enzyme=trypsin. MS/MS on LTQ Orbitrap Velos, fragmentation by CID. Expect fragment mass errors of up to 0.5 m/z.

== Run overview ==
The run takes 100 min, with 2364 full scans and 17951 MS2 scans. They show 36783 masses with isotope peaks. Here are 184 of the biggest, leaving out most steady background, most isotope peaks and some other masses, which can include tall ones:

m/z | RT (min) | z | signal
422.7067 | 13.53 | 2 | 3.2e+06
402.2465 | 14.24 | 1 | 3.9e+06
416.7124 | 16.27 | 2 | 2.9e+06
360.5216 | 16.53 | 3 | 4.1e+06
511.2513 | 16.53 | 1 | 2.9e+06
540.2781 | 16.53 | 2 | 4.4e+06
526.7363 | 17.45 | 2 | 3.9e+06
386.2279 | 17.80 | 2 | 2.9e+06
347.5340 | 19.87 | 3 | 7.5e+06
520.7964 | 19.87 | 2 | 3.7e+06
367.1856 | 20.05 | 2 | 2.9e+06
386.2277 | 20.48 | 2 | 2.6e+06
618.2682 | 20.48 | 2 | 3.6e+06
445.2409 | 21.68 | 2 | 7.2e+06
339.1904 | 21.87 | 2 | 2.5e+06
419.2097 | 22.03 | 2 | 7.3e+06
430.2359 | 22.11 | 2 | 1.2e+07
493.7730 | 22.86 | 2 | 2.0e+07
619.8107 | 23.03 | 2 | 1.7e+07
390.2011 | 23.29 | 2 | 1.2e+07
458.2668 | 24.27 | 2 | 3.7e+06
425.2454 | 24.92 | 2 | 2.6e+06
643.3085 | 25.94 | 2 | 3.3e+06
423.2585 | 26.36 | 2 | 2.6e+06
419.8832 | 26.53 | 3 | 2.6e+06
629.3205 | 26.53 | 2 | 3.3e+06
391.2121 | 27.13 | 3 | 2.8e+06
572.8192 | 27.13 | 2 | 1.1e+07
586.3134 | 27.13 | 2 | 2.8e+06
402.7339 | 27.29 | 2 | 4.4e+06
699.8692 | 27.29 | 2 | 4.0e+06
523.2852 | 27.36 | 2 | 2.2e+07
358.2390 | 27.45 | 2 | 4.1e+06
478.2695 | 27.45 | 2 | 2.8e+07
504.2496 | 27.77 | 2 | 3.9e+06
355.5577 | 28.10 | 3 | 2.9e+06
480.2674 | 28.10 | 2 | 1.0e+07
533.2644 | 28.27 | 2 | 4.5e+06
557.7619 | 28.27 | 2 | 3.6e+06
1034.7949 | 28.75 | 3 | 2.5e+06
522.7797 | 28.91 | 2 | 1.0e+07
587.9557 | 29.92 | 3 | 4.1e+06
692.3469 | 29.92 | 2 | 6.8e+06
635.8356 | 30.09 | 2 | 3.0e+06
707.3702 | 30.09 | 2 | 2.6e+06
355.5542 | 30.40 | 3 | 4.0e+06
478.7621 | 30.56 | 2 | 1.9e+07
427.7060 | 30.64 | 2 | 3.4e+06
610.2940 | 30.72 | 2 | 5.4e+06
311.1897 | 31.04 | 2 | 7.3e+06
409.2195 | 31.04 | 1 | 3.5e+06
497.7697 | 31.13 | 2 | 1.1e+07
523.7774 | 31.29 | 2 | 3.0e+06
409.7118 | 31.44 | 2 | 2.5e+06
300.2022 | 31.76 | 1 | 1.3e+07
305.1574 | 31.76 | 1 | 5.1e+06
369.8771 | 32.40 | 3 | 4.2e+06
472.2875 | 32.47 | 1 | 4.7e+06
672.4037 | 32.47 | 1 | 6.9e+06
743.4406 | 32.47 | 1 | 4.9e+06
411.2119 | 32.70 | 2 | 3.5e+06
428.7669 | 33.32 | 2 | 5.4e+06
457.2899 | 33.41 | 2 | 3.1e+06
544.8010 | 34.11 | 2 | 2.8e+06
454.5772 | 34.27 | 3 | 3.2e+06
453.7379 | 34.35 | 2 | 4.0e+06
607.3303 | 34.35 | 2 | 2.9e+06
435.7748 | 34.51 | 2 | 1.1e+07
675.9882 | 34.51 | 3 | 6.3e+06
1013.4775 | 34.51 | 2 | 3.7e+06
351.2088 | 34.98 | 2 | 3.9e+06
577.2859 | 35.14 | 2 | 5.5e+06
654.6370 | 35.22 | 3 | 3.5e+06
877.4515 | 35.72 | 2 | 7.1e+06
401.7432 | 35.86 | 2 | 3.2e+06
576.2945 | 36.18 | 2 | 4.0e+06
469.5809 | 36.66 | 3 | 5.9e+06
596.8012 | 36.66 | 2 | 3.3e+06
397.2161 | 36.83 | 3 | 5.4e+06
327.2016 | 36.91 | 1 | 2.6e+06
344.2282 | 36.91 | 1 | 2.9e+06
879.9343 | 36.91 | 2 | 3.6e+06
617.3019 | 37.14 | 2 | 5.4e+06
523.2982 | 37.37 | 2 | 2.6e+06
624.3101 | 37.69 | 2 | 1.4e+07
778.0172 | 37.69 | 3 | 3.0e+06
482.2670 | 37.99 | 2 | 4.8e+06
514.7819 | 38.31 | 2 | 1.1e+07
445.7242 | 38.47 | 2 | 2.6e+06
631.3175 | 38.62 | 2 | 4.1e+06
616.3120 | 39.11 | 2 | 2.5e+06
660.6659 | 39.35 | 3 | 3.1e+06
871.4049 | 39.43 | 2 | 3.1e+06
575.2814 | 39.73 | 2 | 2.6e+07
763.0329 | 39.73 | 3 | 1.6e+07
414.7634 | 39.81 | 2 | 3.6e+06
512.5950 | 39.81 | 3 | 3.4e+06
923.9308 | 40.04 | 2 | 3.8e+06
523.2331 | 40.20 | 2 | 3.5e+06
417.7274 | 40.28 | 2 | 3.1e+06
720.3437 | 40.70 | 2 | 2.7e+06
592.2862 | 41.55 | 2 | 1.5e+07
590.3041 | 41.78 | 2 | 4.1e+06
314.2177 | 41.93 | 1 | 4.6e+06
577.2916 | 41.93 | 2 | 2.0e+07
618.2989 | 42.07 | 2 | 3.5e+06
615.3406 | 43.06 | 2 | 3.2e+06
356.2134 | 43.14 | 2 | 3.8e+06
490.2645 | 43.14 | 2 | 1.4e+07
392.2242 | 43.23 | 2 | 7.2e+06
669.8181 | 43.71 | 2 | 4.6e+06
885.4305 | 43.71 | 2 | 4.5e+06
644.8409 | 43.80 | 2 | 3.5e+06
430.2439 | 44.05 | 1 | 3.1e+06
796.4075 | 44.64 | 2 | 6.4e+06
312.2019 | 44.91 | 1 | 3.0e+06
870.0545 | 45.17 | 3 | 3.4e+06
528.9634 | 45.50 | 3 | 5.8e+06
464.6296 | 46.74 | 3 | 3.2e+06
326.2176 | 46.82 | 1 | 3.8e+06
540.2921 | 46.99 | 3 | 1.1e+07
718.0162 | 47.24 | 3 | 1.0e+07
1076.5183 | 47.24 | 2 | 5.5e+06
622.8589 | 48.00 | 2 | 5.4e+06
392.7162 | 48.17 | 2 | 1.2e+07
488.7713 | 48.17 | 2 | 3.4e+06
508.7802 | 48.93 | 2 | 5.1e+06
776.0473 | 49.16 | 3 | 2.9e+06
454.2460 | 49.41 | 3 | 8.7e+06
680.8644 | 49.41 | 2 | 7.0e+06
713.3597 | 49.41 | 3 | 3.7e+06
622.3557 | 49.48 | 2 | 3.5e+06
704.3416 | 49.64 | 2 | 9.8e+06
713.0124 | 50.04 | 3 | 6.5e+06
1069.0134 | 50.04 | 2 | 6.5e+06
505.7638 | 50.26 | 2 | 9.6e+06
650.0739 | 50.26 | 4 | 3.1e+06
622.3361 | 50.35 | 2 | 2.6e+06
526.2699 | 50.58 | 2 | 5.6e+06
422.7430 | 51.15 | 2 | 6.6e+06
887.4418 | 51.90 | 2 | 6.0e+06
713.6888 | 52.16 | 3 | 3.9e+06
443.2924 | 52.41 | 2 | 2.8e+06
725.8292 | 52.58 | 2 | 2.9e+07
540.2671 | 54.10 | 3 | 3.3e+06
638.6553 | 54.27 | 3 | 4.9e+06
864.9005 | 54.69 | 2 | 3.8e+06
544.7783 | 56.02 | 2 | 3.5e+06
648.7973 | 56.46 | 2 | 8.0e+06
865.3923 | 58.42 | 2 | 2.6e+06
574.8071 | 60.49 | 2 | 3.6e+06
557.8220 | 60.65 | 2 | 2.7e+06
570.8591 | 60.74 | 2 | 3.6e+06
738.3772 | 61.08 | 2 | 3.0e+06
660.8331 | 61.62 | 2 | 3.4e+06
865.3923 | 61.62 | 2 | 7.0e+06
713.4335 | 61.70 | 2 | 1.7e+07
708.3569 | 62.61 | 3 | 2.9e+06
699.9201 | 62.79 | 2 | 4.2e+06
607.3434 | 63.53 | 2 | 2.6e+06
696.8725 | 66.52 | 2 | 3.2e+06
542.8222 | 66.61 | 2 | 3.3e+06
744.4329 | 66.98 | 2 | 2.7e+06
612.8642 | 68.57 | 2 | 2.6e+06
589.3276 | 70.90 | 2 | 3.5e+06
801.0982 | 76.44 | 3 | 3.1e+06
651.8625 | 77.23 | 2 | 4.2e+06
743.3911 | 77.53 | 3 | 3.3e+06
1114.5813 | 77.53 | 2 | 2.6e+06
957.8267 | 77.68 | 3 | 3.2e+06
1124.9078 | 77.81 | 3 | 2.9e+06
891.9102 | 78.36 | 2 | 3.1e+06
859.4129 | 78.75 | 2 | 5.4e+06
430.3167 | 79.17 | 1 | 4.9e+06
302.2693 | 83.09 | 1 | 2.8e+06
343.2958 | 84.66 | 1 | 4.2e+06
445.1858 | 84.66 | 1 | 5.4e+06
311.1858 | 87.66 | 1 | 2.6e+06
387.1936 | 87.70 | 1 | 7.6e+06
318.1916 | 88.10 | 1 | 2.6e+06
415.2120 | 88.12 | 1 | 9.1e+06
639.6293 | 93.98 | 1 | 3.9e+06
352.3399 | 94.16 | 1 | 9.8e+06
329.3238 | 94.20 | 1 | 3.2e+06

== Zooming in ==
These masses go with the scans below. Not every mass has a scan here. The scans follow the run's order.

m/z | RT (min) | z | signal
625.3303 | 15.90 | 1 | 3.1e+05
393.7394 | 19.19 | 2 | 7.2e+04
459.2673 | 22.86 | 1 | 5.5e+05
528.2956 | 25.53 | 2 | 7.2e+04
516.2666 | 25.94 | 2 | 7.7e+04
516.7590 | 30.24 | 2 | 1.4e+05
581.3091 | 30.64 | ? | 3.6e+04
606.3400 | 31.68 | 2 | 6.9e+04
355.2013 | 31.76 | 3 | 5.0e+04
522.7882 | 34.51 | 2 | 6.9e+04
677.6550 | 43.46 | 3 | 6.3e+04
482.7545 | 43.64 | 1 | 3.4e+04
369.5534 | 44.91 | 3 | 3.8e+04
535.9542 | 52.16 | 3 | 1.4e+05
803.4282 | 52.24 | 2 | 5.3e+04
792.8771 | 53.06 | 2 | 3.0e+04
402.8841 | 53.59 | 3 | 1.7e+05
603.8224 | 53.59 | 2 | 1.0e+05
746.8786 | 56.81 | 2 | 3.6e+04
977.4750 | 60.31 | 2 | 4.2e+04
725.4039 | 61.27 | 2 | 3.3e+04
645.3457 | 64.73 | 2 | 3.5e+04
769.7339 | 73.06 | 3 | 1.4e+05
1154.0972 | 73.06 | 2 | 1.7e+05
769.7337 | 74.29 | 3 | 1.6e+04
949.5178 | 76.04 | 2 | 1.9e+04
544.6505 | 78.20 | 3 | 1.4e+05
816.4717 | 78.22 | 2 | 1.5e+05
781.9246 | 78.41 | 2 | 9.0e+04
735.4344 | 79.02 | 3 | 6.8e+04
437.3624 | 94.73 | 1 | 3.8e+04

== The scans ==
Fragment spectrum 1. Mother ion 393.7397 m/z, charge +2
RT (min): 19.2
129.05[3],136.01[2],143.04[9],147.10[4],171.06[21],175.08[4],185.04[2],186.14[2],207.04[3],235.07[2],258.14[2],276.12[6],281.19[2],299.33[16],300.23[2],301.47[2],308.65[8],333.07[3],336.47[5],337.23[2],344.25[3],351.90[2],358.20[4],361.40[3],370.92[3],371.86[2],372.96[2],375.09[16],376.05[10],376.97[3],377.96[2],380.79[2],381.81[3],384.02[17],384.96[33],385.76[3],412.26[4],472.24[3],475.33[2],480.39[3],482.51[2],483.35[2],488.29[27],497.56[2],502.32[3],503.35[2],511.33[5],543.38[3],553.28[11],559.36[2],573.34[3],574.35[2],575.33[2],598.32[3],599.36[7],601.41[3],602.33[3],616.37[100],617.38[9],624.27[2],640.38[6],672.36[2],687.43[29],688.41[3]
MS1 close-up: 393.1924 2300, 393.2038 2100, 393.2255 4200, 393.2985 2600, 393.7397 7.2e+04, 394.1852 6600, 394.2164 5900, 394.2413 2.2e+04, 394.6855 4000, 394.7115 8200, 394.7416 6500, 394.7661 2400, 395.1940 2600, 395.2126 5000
Assignments: 143.04 is a2 | 147.10 is y1 | 171.06 is b2 | 258.14 is y2-H2O | 276.12 is y2 | 299.33 is b3 | 308.65 is y5++ | 344.25 is y6++ | 358.20 is y3-NH3 | 375.09 is y3 | 384.96 is prec-H2O++ | 412.26 is b4 | 488.29 is y4 | 511.33 is b5 | 598.32 is y5-H2O | 599.36 is y5-NH3 | 616.37 is y5 | 617.38 is y5 isotope | 640.38 is b6 | 687.43 is y6 | 688.41 is y6 isotope
Plausible peptides:
- VAQIVEK (90%)

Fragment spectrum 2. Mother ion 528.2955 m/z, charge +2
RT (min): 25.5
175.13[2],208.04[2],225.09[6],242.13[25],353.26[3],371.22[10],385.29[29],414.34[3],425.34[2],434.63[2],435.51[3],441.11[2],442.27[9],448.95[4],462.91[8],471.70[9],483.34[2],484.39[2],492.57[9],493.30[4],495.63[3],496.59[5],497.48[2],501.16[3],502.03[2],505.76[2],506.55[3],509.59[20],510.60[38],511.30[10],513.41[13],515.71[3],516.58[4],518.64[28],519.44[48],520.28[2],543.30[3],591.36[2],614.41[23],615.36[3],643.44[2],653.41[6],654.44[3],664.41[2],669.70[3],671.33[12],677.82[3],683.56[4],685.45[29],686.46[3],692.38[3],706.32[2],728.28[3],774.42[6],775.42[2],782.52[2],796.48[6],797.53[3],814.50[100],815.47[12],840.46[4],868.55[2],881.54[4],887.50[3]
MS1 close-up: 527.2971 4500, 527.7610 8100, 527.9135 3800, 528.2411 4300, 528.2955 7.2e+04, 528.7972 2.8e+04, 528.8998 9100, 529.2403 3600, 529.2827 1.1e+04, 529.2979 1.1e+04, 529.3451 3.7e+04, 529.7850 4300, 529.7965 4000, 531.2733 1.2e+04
Assignments: 175.13 is y1 | 225.09 is b2-NH3 | 242.13 is b2 | 353.26 is b3-H2O | 371.22 is b3 | 385.29 is y3 | 442.27 is b4 | 462.91 is y8-H2O++ | 471.70 is y8++ | 513.41 is y4 | 519.44 is prec-H2O++ | 543.30 is b5 | 614.41 is y5 | 615.36 is y5 isotope | 653.41 is b6-H2O | 671.33 is b6 | 685.45 is y6 | 686.46 is y6 isotope | 796.48 is y7-H2O | 814.50 is y7 | 815.47 is y7 isotope | 881.54 is b8
Plausible peptides:
- LQEATQPLR (98%)

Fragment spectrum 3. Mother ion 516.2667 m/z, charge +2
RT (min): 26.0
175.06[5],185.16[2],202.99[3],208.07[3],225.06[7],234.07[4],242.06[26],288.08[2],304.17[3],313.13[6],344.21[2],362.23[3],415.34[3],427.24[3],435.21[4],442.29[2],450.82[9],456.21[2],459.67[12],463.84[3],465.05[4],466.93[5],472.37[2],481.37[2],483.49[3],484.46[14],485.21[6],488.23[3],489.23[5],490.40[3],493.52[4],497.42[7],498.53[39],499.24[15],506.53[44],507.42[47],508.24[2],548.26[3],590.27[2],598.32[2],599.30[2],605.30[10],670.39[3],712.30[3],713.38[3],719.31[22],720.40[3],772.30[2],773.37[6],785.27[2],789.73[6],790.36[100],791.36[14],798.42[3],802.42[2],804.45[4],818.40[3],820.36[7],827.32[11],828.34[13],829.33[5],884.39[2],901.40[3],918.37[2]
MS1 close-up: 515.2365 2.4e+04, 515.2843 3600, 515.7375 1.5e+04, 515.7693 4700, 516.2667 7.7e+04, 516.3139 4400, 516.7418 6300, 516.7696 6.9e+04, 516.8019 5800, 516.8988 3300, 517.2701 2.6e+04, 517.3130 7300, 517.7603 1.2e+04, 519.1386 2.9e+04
Assignments: 225.06 is b2-NH3 | 234.07 is y2 | 242.06 is b2 | 313.13 is b3 | 344.21 is y3-H2O | 362.23 is y3 | 427.24 is b4 | 450.82 is y8-H2O++ | 456.21 is a5 | 459.67 is y8++ | 507.42 is prec-H2O++ | 548.26 is y4 | 605.30 is y5 | 670.39 is b6 | 719.31 is y6 | 720.40 is y6 isotope | 772.30 is y7-H2O | 773.37 is y7-NH3 | 790.36 is y7 | 791.36 is y7 isotope | 798.42 is b7 | 901.40 is y8-NH3 | 918.37 is y8
Plausible peptides:
- LQANGWQSK (99%)

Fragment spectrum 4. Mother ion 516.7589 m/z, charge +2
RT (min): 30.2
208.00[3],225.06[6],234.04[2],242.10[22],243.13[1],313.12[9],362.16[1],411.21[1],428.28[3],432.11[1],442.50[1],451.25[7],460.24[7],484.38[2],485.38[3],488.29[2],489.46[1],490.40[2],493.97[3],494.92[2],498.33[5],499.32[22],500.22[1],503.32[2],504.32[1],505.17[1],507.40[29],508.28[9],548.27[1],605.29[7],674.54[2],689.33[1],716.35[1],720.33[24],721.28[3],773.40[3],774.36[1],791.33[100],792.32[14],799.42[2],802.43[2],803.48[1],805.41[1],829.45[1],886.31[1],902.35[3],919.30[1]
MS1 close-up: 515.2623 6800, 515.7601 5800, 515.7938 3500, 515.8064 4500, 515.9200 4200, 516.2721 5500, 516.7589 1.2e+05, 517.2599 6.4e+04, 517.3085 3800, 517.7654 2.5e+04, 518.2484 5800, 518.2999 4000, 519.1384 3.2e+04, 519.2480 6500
Relative to scan 3, the neutral mass is about 0.98 Da heavier. Recurring here: scan 3's b2, b3 and y5.
Assignments: 225.06 is b2-NH3 | 242.10 is b2 | 313.12 is b3 | 428.28 is b4 | 451.25 is y8-H2O++ | 460.24 is y8++ | 485.38 is b5 | 507.40 is prec-H2O++ | 605.29 is y5 | 720.33 is y6 | 721.28 is y6 isotope | 773.40 is y7-H2O | 791.33 is y7 | 792.32 is y7 isotope | 799.42 is b7 | 902.35 is y8-NH3
Plausible peptides:
- LQAN[+0.9840]GWQSK (99%)

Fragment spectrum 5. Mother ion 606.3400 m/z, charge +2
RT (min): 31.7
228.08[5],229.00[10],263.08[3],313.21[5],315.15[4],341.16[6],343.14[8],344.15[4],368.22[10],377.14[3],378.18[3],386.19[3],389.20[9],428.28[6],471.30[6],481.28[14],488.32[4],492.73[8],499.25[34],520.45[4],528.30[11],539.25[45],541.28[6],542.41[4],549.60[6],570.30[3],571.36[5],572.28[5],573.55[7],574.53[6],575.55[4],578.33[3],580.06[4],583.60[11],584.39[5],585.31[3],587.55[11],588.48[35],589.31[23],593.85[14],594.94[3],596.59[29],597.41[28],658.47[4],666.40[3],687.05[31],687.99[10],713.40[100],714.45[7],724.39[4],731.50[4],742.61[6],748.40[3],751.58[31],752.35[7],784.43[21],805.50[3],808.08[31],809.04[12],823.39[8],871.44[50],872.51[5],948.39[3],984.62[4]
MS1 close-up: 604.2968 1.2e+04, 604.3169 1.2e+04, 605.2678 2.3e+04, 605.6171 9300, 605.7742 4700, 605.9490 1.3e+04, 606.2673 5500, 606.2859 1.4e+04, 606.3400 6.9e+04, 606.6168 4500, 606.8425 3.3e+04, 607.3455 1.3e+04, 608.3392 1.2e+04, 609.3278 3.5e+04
Assignments: 228.08 is b3 | 313.21 is a4 | 341.16 is b4 | 389.20 is y3 | 428.28 is b5 | 481.28 is b6-H2O | 488.32 is y4 | 492.73 is y10++ | 499.25 is b6 | 528.30 is y11++ | 541.28 is y5-H2O | 578.33 is b7-H2O | 713.40 is y7 | 714.45 is y7 isotope | 724.39 is b9 | 784.43 is y8 | 805.50 is b10-H2O | 823.39 is b10 | 871.44 is y9 | 872.51 is y9 isotope | 984.62 is y10
Plausible peptides:
- GVAISAPGAVNQK (99%)

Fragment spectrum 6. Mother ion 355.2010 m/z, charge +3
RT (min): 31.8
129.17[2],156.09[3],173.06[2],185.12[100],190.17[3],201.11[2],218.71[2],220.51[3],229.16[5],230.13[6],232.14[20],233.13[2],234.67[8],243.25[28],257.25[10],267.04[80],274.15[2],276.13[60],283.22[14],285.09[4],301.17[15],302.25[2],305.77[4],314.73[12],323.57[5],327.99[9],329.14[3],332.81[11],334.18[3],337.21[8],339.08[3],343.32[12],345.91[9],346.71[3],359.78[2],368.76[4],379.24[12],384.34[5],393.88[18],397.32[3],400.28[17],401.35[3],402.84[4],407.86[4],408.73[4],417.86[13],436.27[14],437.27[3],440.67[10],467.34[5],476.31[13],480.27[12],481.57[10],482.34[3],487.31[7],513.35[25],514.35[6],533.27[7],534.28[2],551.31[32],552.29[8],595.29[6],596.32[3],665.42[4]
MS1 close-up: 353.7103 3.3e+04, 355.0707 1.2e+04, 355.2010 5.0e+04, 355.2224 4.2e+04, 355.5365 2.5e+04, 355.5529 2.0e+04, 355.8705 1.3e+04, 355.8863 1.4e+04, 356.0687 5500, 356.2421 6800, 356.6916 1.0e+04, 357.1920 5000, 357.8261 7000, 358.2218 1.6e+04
Assignments: 230.13 is b2 | 232.14 is y2 | 257.25 is b5++ | 276.13 is y5++ | 301.17 is a3 | 314.73 is b6++ | 332.81 is y6++ | 343.32 is b7++ | 379.24 is y3 | 400.28 is b4 | 401.35 is b4 isotope | 417.86 is y8++ | 436.27 is y4 | 437.27 is y4 isotope | 513.35 is b5 | 514.35 is b5 isotope | 551.31 is y5 | 552.29 is y5 isotope
Plausible peptides:
- TKVAIN[+0.9840]GFGR (99%)

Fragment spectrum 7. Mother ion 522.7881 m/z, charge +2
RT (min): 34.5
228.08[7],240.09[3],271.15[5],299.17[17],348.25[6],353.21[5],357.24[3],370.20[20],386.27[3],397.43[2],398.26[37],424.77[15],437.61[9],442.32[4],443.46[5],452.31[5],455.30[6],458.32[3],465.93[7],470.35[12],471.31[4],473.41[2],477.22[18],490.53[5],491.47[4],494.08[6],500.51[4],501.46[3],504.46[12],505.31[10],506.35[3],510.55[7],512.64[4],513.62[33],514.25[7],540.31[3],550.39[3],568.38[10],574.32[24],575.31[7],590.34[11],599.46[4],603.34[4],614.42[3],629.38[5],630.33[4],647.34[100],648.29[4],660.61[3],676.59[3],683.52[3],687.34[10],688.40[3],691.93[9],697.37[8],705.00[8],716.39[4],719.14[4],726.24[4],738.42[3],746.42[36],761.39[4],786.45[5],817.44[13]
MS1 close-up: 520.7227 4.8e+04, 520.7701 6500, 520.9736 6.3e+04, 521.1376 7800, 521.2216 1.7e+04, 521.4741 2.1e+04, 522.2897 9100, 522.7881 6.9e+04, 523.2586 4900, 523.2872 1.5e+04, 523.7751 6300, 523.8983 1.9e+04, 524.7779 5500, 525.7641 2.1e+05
Assignments: 228.08 is b3 | 271.15 is a4 | 299.17 is b4 | 348.25 is y3 | 370.20 is a5 | 398.26 is b5 | 455.30 is b6 | 477.22 is y4 | 513.62 is prec-H2O++ | 550.39 is b7-H2O | 568.38 is b7 | 590.34 is y5 | 629.38 is y6-H2O | 647.34 is y6 | 648.29 is y6 isotope | 697.37 is b8 | 746.42 is y7 | 817.44 is y8
Plausible peptides:
- GGLAVGIENSK (99%)

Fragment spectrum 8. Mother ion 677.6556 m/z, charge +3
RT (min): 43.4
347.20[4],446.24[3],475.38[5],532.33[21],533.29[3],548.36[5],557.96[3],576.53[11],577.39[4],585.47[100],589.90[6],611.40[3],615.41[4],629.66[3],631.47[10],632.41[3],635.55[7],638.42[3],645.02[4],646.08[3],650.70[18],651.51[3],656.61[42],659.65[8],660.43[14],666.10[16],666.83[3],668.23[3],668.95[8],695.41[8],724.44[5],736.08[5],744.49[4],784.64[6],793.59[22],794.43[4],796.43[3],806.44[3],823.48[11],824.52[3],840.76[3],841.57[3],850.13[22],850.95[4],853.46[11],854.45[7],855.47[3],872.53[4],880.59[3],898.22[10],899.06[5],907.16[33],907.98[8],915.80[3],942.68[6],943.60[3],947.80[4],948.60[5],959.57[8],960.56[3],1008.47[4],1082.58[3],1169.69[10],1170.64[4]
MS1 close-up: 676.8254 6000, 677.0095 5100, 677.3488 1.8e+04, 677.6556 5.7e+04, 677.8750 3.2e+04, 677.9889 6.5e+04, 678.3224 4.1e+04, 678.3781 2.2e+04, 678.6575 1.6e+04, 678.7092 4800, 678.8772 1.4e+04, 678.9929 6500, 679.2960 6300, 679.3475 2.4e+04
Assignments: 347.20 is y3 | 446.24 is b4 | 532.33 is b9++ | 548.36 is y5 | 589.90 is b10++ | 615.41 is y11++ | 668.95 is b12++ | 695.41 is y6 | 736.08 is y13++ | 793.59 is y14++ | 796.43 is y7 | 850.13 is y15++ | 853.46 is y8 | 854.45 is y8 isotope | 898.22 is y16-H2O++ | 907.16 is y16++ | 1082.58 is y10
Plausible peptides:
- M[+15.9949]ANIDKLM[+15.9949]NDGTFSNLSK (99%)

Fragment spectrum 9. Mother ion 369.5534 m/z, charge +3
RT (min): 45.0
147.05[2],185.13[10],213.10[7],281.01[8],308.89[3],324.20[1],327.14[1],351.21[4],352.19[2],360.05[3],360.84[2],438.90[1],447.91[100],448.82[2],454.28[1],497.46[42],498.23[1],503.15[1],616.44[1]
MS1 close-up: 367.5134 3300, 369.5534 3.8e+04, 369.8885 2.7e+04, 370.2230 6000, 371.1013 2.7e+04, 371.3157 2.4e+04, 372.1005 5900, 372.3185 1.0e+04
Assignments: 185.13 is a2 | 213.10 is b2 | 308.89 is y5++ | 447.91 is y7++ | 497.46 is y8++
Plausible peptides:
- IVYDLLKDK (99%)

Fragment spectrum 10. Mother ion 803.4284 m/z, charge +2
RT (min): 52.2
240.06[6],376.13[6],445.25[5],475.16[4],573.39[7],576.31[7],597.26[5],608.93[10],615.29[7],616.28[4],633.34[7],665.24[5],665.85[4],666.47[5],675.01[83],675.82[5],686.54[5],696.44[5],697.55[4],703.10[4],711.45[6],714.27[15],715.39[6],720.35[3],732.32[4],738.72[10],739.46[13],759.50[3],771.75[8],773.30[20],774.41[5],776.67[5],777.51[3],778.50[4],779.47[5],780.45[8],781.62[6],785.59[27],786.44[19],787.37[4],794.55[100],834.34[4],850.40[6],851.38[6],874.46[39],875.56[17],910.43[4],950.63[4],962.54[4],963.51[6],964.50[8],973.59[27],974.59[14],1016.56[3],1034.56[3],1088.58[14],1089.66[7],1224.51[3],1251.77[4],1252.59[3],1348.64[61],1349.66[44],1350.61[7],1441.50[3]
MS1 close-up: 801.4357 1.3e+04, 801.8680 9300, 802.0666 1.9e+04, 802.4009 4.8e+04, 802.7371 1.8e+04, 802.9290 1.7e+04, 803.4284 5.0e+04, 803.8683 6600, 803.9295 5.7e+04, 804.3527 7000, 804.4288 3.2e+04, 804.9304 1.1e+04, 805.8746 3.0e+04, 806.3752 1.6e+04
Assignments: 240.06 is b2-H2O | 445.25 is y4 | 573.39 is y5 | 615.29 is b5-H2O | 633.34 is b5 | 675.01 is y12++ | 686.54 is y6 | 714.27 is b6-H2O | 732.32 is b6 | 738.72 is y13++ | 773.30 is y7 | 774.41 is y7 isotope | 794.55 is prec-H2O++ | 874.46 is y8 | 875.56 is y8 isotope | 973.59 is y9 | 974.59 is y9 isotope | 1016.56 is b9-NH3 | 1088.58 is y10 | 1089.66 is y10 isotope | 1251.77 is y11 | 1252.59 is y11 isotope | 1348.64 is y12 | 1349.66 is y12 isotope
Plausible peptides:
- EKPYDVTSLQNALK (99%)

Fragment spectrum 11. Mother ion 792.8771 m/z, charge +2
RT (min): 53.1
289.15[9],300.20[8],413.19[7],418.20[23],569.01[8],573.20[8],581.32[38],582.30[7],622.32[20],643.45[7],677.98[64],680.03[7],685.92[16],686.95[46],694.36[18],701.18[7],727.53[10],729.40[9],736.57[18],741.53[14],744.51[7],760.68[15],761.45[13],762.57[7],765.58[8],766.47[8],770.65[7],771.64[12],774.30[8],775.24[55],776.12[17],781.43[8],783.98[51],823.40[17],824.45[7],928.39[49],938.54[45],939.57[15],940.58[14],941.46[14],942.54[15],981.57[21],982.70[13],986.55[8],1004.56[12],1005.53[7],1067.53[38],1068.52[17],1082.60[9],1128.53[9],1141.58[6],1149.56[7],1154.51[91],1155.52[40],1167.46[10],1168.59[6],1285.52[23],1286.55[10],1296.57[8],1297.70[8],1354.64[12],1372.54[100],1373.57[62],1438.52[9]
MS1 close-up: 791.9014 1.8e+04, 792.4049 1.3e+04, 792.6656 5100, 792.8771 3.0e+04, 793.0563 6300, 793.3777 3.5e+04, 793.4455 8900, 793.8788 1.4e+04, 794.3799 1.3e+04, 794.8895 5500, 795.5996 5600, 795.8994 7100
Assignments: 289.15 is y3 | 300.20 is b3 | 413.19 is b4-H2O | 418.20 is y4 | 581.32 is y5 | 582.30 is y5 isotope | 643.45 is y11++ | 677.98 is y12-H2O++ | 686.95 is y12++ | 694.36 is y6 | 727.53 is y13-H2O++ | 736.57 is y13++ | 783.98 is prec-H2O++ | 823.40 is y7 | 824.45 is y7 isotope | 938.54 is y8 | 939.57 is y8 isotope | 986.55 is b9-H2O | 1004.56 is b9 | 1005.53 is b9 isotope | 1067.53 is y9 | 1068.52 is y9 isotope | 1149.56 is b10-H2O | 1154.51 is y10 | 1155.52 is y10 isotope | 1167.46 is b10 | 1168.59 is b10 isotope | 1285.52 is y11 | 1286.55 is y11 isotope | 1296.57 is b11 | 1297.70 is b11 isotope | 1354.64 is y12-H2O | 1372.54 is y12 | 1373.57 is y12 isotope | 1438.52 is b13
Plausible peptides:
- LVSMSEDELYEAAK (99%)

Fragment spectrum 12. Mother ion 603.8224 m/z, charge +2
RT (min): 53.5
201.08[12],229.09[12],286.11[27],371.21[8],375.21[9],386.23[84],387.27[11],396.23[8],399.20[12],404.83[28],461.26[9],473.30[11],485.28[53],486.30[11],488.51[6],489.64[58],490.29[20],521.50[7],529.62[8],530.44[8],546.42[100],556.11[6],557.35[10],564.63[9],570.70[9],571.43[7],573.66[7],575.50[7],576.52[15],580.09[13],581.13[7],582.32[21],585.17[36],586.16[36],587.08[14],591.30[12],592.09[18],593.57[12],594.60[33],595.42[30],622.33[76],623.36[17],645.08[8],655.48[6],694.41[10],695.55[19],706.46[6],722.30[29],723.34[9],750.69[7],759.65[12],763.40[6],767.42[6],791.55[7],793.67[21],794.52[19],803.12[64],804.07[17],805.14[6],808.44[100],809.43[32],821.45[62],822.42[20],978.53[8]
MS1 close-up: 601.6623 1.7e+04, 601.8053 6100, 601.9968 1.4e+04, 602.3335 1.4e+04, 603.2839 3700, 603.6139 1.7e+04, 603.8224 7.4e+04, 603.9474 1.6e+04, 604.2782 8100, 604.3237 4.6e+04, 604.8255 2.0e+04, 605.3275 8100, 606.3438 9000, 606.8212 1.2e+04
Assignments: 201.08 is a2 | 229.09 is b2 | 286.11 is b3 | 371.21 is a4 | 386.23 is y3 | 387.27 is y3 isotope | 399.20 is b4 | 404.83 is y6++ | 461.26 is y7++ | 485.28 is y4 | 486.30 is y4 isotope | 489.64 is y8++ | 546.42 is y9++ | 557.35 is a5 | 585.17 is b5 | 594.60 is prec-H2O++ | 622.33 is y5 | 623.36 is y5 isotope | 722.30 is b6 | 723.34 is b6 isotope | 808.44 is y6 | 809.43 is y6 isotope | 821.45 is b7 | 822.42 is b7 isotope | 978.53 is y8
Plausible peptides:
- DLGIWHVPNR (99%)

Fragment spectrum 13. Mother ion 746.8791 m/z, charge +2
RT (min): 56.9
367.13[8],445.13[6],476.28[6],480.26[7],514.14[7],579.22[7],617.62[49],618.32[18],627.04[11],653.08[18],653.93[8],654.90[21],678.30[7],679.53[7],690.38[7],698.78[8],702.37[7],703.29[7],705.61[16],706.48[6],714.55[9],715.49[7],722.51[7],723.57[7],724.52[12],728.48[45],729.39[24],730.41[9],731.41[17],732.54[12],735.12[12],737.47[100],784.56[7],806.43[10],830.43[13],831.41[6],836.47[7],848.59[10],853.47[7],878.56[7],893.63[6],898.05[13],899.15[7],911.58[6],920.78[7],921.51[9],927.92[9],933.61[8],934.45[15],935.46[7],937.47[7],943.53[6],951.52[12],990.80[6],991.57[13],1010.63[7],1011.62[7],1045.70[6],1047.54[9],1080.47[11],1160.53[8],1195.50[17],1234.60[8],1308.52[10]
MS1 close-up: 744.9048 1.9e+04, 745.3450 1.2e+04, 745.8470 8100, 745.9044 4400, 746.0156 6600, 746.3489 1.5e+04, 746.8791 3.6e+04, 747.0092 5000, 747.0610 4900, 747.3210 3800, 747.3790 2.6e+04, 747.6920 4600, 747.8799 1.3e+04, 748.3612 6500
Assignments: none made
Plausible peptides: unidentified

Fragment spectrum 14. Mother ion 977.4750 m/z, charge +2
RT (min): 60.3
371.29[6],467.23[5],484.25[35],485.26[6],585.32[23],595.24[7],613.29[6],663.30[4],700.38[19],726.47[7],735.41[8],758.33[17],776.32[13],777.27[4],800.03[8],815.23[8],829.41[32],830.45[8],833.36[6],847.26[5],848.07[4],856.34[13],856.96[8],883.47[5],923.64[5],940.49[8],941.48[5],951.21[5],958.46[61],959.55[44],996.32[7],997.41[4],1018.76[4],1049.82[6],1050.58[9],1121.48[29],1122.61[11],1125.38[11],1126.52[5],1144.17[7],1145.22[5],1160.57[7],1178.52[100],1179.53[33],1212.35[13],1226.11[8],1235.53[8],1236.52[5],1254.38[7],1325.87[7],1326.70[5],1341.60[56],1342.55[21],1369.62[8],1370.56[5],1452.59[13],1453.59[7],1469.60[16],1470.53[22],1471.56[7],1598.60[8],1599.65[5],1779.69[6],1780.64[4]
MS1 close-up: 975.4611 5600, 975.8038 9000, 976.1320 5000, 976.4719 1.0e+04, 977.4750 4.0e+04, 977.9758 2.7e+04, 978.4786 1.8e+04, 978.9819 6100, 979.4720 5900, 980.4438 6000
Assignments: 484.25 is y4 | 485.26 is b4 | 585.32 is y5 | 595.24 is b5-H2O | 613.29 is b5 | 700.38 is y6 | 735.41 is y12++ | 758.33 is b6-H2O | 776.32 is b6 | 777.27 is b6 isotope | 800.03 is y13++ | 815.23 is b7-H2O | 829.41 is y7 | 830.45 is y7 isotope | 833.36 is b7 | 856.34 is y14++ | 940.49 is y8-H2O | 958.46 is y8 | 959.55 is y8 isotope | 996.32 is b8 | 997.41 is b8 isotope | 1121.48 is y9 | 1122.61 is y9 isotope | 1125.38 is b9 | 1126.52 is b9 isotope | 1160.57 is y10-H2O | 1178.52 is y10 | 1179.53 is y10 isotope | 1254.38 is b10 | 1341.60 is y11 | 1342.55 is y11 isotope | 1369.62 is b11 | 1370.56 is b11 isotope | 1452.59 is b12-H2O or y12-NH3 | 1469.60 is y12 | 1470.53 is b12 | 1471.56 is b12 isotope | 1598.60 is y13 | 1599.65 is y13 isotope | 1779.69 is b15 | 1780.64 is b15 isotope
Plausible peptides:
- EILEQYGYEEDTPIVR (99%)

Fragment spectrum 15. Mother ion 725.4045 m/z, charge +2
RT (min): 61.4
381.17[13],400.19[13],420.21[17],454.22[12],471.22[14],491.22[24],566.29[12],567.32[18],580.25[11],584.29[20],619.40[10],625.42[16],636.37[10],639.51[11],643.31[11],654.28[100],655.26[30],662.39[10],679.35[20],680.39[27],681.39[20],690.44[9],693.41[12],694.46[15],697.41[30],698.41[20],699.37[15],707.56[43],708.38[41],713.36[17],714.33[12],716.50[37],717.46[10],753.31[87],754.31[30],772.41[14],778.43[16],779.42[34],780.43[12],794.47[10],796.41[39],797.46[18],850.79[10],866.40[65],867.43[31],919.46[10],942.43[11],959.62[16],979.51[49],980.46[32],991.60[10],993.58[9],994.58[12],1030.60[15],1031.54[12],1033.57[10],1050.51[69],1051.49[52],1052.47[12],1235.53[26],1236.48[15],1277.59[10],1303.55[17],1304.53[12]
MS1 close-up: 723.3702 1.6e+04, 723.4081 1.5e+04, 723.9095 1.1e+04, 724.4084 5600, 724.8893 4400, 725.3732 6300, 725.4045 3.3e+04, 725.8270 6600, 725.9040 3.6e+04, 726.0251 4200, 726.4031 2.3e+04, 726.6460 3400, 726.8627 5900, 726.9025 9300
Assignments: 400.19 is b4 | 420.21 is y4 | 454.22 is b5-NH3 | 471.22 is b5 | 491.22 is y5 | 566.29 is b6-H2O | 567.32 is b6-NH3 | 584.29 is b6 | 639.51 is y12++ | 654.28 is y6 | 655.26 is y6 isotope | 679.35 is b7-H2O | 680.39 is b7-NH3 | 697.41 is b7 | 716.50 is prec-H2O++ | 753.31 is y7 | 754.31 is y7 isotope | 778.43 is b8-H2O | 779.42 is b8-NH3 | 780.43 is b8-NH3 isotope | 796.41 is b8 | 797.46 is b8 isotope | 866.40 is y8 | 867.43 is y8 isotope | 942.43 is b9-NH3 | 959.62 is b9 | 979.51 is y9 | 980.46 is y9 isotope | 1030.60 is b10 | 1031.54 is b10 isotope | 1050.51 is y10 | 1051.49 is y10 isotope | 1277.59 is y12 | 1303.55 is b13 | 1304.53 is b13 isotope
Plausible peptides:
- TANIALLVYADGTK (90%)

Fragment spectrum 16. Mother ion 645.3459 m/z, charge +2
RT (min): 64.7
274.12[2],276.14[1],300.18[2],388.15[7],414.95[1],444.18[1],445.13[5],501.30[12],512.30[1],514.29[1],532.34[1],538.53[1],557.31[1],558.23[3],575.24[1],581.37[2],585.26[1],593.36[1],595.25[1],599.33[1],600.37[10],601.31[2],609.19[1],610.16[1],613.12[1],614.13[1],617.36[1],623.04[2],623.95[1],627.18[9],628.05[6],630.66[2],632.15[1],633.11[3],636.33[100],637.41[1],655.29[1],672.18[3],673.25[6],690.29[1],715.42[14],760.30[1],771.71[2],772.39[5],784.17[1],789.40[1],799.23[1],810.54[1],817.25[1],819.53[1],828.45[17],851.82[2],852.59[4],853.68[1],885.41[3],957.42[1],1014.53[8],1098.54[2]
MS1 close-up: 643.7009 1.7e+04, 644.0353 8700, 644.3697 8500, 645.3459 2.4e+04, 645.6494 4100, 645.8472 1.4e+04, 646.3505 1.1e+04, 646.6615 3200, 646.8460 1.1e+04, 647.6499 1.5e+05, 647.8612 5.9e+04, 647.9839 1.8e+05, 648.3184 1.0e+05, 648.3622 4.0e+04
Assignments: 388.15 is y3 | 445.13 is b4-NH3 | 501.30 is y4 | 558.23 is b5-NH3 | 600.37 is y5 | 601.31 is y5 isotope | 636.33 is prec-H2O++ | 672.18 is b6-H2O | 673.25 is b6-NH3 | 715.42 is y6 | 772.39 is b7-NH3 | 828.45 is y7 | 885.41 is b8-NH3 | 1014.53 is y9 | 1098.54 is b10-NH3
Plausible peptides:
- QFGELDVLNVR (99%)

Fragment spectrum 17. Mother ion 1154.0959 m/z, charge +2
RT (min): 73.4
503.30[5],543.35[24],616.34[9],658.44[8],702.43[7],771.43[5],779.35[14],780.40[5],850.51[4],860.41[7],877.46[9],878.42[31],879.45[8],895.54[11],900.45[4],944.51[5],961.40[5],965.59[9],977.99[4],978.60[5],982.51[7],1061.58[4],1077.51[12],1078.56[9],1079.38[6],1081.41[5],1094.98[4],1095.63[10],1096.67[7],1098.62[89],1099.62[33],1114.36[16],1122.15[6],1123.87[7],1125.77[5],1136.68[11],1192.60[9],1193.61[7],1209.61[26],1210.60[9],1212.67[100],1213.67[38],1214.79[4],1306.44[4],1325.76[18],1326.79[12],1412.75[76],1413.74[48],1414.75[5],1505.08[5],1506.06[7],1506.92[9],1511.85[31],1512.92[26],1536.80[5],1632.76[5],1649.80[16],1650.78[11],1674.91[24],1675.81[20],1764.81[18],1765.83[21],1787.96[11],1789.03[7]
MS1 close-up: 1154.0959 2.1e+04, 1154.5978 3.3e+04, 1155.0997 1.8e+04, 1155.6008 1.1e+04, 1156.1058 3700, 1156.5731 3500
Assignments: 503.30 is b6-NH3 | 543.35 is y5 | 616.34 is b7-NH3 | 658.44 is y6 | 771.43 is y7 | 779.35 is b8-NH3 | 780.40 is b8-NH3 isotope | 877.46 is b9-H2O | 878.42 is b9-NH3 | 879.45 is b9-NH3 isotope | 895.54 is b9 | 900.45 is y8 | 965.59 is b10-NH3 | 982.51 is b10 | 1077.51 is b11-H2O | 1095.63 is b11 | 1096.67 is b11 isotope | 1098.62 is y10 | 1099.62 is y10 isotope | 1125.77 is y21++ | 1192.60 is b12-NH3 | 1193.61 is b12-NH3 isotope | 1209.61 is b12 | 1210.60 is b12 isotope | 1212.67 is y11 | 1213.67 is y11 isotope | 1325.76 is y12 | 1326.79 is y12 isotope | 1412.75 is y13 | 1413.74 is y13 isotope | 1511.85 is y14 | 1512.92 is y14 isotope | 1536.80 is b15 | 1632.76 is b16-NH3 | 1649.80 is b16 | 1650.78 is b16 isotope | 1674.91 is y15 | 1675.81 is y15 isotope | 1764.81 is b17 | 1765.83 is b17 isotope | 1787.96 is y16 | 1789.03 is y16 isotope
Plausible peptides:
- GGNAGYLYVSLNPTEIDPSLVK (99%)

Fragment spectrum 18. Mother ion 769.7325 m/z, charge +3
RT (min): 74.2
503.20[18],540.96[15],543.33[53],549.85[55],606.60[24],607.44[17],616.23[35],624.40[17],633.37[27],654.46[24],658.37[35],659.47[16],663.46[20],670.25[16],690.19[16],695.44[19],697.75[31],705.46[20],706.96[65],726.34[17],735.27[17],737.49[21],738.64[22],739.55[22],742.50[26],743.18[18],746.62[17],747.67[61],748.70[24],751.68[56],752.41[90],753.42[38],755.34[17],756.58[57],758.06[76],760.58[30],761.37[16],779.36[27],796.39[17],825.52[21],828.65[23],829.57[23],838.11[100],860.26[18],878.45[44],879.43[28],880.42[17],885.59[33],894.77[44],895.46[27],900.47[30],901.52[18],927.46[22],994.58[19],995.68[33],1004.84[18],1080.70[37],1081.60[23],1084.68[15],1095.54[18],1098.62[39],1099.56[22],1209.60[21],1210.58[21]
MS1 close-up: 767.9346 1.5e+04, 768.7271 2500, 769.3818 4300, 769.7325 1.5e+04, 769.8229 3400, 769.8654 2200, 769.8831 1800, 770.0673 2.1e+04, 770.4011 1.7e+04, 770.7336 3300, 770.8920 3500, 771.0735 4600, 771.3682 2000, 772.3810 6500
The same neutral mass as scan 17, at another charge. The peaks in common include scan 17's b9, b11, b12, y5, y6, y8 and y10.
Assignments: 503.20 is b6-NH3 | 543.33 is y5 | 549.85 is y10++ | 616.23 is b7-NH3 | 633.37 is b7 | 658.37 is y6 | 659.47 is y6 isotope | 663.46 is y12++ | 706.96 is y13++ | 756.58 is y14++ | 779.36 is b8-NH3 | 796.39 is b8 | 825.52 is b16++ | 838.11 is y15++ | 878.45 is b9-NH3 | 879.43 is b9-NH3 isotope | 894.77 is y16++ | 895.46 is b9 | 900.47 is y8 | 901.52 is y8 isotope | 1004.84 is y18++ | 1095.54 is b11 | 1098.62 is y10 | 1099.56 is y10 isotope | 1209.60 is b12
Plausible peptides:
- GGNAGYLYVSLNPTEIDPSLVK (99%)

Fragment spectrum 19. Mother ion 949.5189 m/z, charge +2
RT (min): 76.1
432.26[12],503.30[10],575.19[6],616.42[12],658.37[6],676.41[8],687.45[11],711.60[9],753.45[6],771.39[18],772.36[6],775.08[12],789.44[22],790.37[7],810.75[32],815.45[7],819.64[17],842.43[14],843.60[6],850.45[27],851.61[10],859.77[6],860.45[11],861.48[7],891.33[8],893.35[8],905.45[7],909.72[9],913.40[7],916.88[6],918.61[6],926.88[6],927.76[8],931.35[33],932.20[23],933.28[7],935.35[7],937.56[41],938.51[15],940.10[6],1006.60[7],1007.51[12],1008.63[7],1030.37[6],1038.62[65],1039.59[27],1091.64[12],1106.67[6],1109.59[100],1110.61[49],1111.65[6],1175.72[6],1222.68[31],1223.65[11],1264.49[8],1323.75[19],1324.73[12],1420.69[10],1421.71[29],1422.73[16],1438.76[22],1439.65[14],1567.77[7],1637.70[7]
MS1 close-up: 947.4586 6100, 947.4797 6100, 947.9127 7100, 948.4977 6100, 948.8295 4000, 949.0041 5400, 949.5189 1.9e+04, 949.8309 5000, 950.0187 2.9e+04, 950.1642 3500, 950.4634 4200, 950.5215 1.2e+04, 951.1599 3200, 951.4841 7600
Assignments: 432.26 is y4 | 503.30 is y5 | 575.19 is b6 | 616.42 is y6 | 658.37 is b7-H2O | 676.41 is b7 | 687.45 is y7 | 771.39 is b8-H2O | 775.08 is y16-H2O++ | 789.44 is b8 | 790.37 is b8 isotope | 819.64 is y17++ | 842.43 is b9-H2O | 843.60 is b9-H2O isotope | 850.45 is y8 | 851.61 is y8 isotope | 860.45 is b9 | 861.48 is b9 isotope | 937.56 is y9 | 938.51 is y9 isotope | 1030.37 is b11-H2O | 1038.62 is y10 | 1039.59 is y10 isotope | 1091.64 is y11-H2O | 1109.59 is y11 | 1110.61 is y11 isotope | 1222.68 is y12 | 1223.65 is y12 isotope | 1323.75 is y13 | 1324.73 is y13 isotope | 1420.69 is y14-H2O | 1421.71 is y14-NH3 | 1422.73 is y14-NH3 isotope | 1438.76 is y14 | 1439.65 is y14 isotope | 1567.77 is b16
Plausible peptides:
- LFAGADTLATSYALATAIK (99%)

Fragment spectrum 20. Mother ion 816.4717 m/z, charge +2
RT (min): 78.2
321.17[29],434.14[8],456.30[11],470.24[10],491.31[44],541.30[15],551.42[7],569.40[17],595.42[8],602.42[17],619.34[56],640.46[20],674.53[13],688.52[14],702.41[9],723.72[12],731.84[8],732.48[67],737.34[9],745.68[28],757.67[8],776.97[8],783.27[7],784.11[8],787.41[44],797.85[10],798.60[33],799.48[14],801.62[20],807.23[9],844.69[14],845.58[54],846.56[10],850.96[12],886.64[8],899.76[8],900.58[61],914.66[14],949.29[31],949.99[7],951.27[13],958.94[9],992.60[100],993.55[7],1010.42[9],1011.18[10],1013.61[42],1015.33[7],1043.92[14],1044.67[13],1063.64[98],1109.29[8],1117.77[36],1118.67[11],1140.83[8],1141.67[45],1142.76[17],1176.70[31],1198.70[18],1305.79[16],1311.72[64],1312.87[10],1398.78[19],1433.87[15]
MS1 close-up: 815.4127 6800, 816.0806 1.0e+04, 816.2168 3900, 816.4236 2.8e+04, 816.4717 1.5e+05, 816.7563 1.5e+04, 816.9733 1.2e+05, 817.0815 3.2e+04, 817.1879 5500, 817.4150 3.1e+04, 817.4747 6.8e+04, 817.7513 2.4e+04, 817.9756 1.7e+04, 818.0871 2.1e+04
Assignments: 321.17 is y3 | 434.14 is y4 | 456.30 is b5 | 491.31 is y5 | 541.30 is a6 | 551.42 is b6-H2O | 569.40 is b6 | 602.42 is y6-NH3 | 619.34 is y6 | 640.46 is b7 | 732.48 is y7 | 787.41 is b8 | 845.58 is y8 | 846.56 is y8 isotope | 900.58 is b9 | 992.60 is y9 | 993.55 is y9 isotope | 1013.61 is b10 | 1063.64 is y10 | 1141.67 is b11 | 1142.76 is b11 isotope | 1176.70 is y11 | 1198.70 is b12 | 1305.79 is y12 | 1311.72 is b13 | 1312.87 is b13 isotope | 1398.78 is b14 | 1433.87 is y14
Plausible peptides:
- VVGAEIAFLIQGLSSK (99%)

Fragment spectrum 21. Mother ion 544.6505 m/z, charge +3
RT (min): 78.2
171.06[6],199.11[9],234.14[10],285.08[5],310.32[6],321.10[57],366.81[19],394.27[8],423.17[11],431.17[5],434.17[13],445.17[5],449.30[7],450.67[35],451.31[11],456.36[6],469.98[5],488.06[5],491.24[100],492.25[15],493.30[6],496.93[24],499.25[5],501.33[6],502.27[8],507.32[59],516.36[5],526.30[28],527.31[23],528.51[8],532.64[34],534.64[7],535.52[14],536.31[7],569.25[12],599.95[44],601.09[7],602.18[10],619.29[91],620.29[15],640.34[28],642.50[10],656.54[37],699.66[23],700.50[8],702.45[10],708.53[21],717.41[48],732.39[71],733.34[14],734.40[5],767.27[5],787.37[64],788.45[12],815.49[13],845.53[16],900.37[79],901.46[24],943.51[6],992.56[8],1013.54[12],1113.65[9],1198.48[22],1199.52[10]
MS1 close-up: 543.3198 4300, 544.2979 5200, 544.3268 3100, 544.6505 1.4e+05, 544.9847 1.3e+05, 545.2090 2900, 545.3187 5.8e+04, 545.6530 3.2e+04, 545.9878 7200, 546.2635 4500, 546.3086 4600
The same neutral mass as scan 20, in a different charge state and at about the same time. Recurring here: that scan's b10, y3, y4, y5, y6, y7, y8 and y9.
Assignments: 171.06 is a2 | 199.11 is b2 | 234.14 is y2 | 285.08 is b6++ | 310.32 is y6++ | 321.10 is y3 | 366.81 is y7++ | 394.27 is b8++ | 423.17 is y8++ | 434.17 is y4 | 450.67 is b9++ | 456.36 is b5 | 491.24 is y5 | 492.25 is y5 isotope | 496.93 is y9++ | 507.32 is b10++ | 532.64 is y10++ | 569.25 is b6 | 599.95 is b12++ | 602.18 is y6-NH3 | 619.29 is y6 | 620.29 is y6 isotope | 640.34 is b7 | 656.54 is b13++ | 708.53 is y14-H2O++ | 717.41 is y14++ | 732.39 is y7 | 733.34 is y7 isotope | 787.37 is b8 | 788.45 is b8 isotope | 845.53 is y8 | 900.37 is b9 | 901.46 is b9 isotope | 992.56 is y9 | 1013.54 is b10
Plausible peptides:
- VVGAEIAFLIQGLSSK (99%)

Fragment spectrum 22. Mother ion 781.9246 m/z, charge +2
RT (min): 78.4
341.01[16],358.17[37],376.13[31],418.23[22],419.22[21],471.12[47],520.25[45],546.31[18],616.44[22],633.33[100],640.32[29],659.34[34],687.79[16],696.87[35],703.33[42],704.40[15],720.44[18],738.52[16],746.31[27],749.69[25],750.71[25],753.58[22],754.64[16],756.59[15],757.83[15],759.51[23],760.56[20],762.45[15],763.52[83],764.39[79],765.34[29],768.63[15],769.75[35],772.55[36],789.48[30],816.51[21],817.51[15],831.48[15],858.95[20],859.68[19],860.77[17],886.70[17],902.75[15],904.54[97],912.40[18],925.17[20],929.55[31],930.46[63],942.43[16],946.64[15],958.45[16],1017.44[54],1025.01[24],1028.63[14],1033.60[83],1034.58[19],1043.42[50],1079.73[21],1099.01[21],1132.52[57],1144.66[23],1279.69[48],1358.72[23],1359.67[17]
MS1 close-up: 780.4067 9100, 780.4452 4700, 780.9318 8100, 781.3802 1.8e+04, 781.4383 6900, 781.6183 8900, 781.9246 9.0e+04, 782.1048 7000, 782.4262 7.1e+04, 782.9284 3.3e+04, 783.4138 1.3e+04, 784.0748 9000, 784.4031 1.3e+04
Assignments: 419.22 is y4 | 520.25 is y5 | 546.31 is b5 | 633.33 is y6 | 640.32 is y12++ | 659.34 is b6 | 696.87 is y13++ | 753.58 is y14++ | 772.55 is prec-H2O++ | 789.48 is y8 | 831.48 is b8 | 904.54 is y9 | 912.40 is b9-H2O | 930.46 is b9 | 1017.44 is y10 | 1043.42 is b10 | 1132.52 is y11 | 1144.66 is b11 | 1279.69 is y12
Plausible peptides:
- GLLFDLDGVLTNSAK (99%)

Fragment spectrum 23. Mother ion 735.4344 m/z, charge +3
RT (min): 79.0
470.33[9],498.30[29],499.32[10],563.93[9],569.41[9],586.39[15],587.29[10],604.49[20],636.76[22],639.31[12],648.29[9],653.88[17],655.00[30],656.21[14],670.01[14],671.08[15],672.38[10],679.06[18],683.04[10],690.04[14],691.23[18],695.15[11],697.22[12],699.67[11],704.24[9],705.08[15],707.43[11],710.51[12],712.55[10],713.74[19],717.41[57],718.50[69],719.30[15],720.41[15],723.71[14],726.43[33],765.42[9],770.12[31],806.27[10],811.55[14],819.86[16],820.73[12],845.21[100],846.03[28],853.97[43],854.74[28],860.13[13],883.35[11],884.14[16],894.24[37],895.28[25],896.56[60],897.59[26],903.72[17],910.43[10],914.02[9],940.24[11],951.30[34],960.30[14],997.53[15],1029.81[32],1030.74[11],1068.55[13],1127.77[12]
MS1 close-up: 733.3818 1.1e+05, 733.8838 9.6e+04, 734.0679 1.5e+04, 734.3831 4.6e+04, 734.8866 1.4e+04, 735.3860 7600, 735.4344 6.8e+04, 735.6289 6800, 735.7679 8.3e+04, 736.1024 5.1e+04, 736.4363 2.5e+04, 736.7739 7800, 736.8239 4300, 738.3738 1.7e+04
Assignments: 470.33 is y4-NH3 or a5 | 498.30 is b5 | 499.32 is b5 isotope | 586.39 is y5 | 604.49 is b12++ | 655.00 is b13++ | 853.97 is y16++ | 896.56 is y8 | 897.59 is y8 isotope | 903.72 is y17++ | 960.30 is y18++ | 997.53 is y9 | 1029.81 is b20++ | 1068.55 is y10
Plausible peptides:
- N[+0.9840]GILVPVTVIEATPNVVLQVK (85%)
- something unlisted (15%)

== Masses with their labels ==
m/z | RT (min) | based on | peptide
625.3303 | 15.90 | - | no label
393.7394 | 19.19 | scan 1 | VAQIVEK
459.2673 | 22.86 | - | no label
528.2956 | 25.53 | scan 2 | LQEATQPLR
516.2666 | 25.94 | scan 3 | LQANGWQSK
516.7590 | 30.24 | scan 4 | LQAN[+0.9840]GWQSK
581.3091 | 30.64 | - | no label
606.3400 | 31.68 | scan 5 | GVAISAPGAVNQK
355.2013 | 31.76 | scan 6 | TKVAIN[+0.9840]GFGR
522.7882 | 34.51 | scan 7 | GGLAVGIENSK
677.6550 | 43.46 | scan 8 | M[+15.9949]ANIDKLM[+15.9949]NDGTFSNLSK
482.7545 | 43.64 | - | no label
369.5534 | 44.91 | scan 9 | IVYDLLKDK
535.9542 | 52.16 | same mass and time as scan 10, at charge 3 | EKPYDVTSLQNALK
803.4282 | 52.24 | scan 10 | EKPYDVTSLQNALK
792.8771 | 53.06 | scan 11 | LVSMSEDELYEAAK
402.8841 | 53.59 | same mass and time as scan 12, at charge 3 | DLGIWHVPNR
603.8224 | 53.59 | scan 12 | DLGIWHVPNR
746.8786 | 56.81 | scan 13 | no label
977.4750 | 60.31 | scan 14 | EILEQYGYEEDTPIVR
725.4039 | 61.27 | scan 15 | TANIALLVYADGTK
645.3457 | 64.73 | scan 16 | QFGELDVLNVR
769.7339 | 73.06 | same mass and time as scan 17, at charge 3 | GGNAGYLYVSLNPTEIDPSLVK
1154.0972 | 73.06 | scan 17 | GGNAGYLYVSLNPTEIDPSLVK
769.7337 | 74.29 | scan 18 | GGNAGYLYVSLNPTEIDPSLVK
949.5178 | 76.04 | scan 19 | LFAGADTLATSYALATAIK
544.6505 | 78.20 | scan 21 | VVGAEIAFLIQGLSSK
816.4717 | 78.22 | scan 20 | VVGAEIAFLIQGLSSK
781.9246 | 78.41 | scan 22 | GLLFDLDGVLTNSAK
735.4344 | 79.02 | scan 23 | N[+0.9840]GILVPVTVIEATPNVVLQVK
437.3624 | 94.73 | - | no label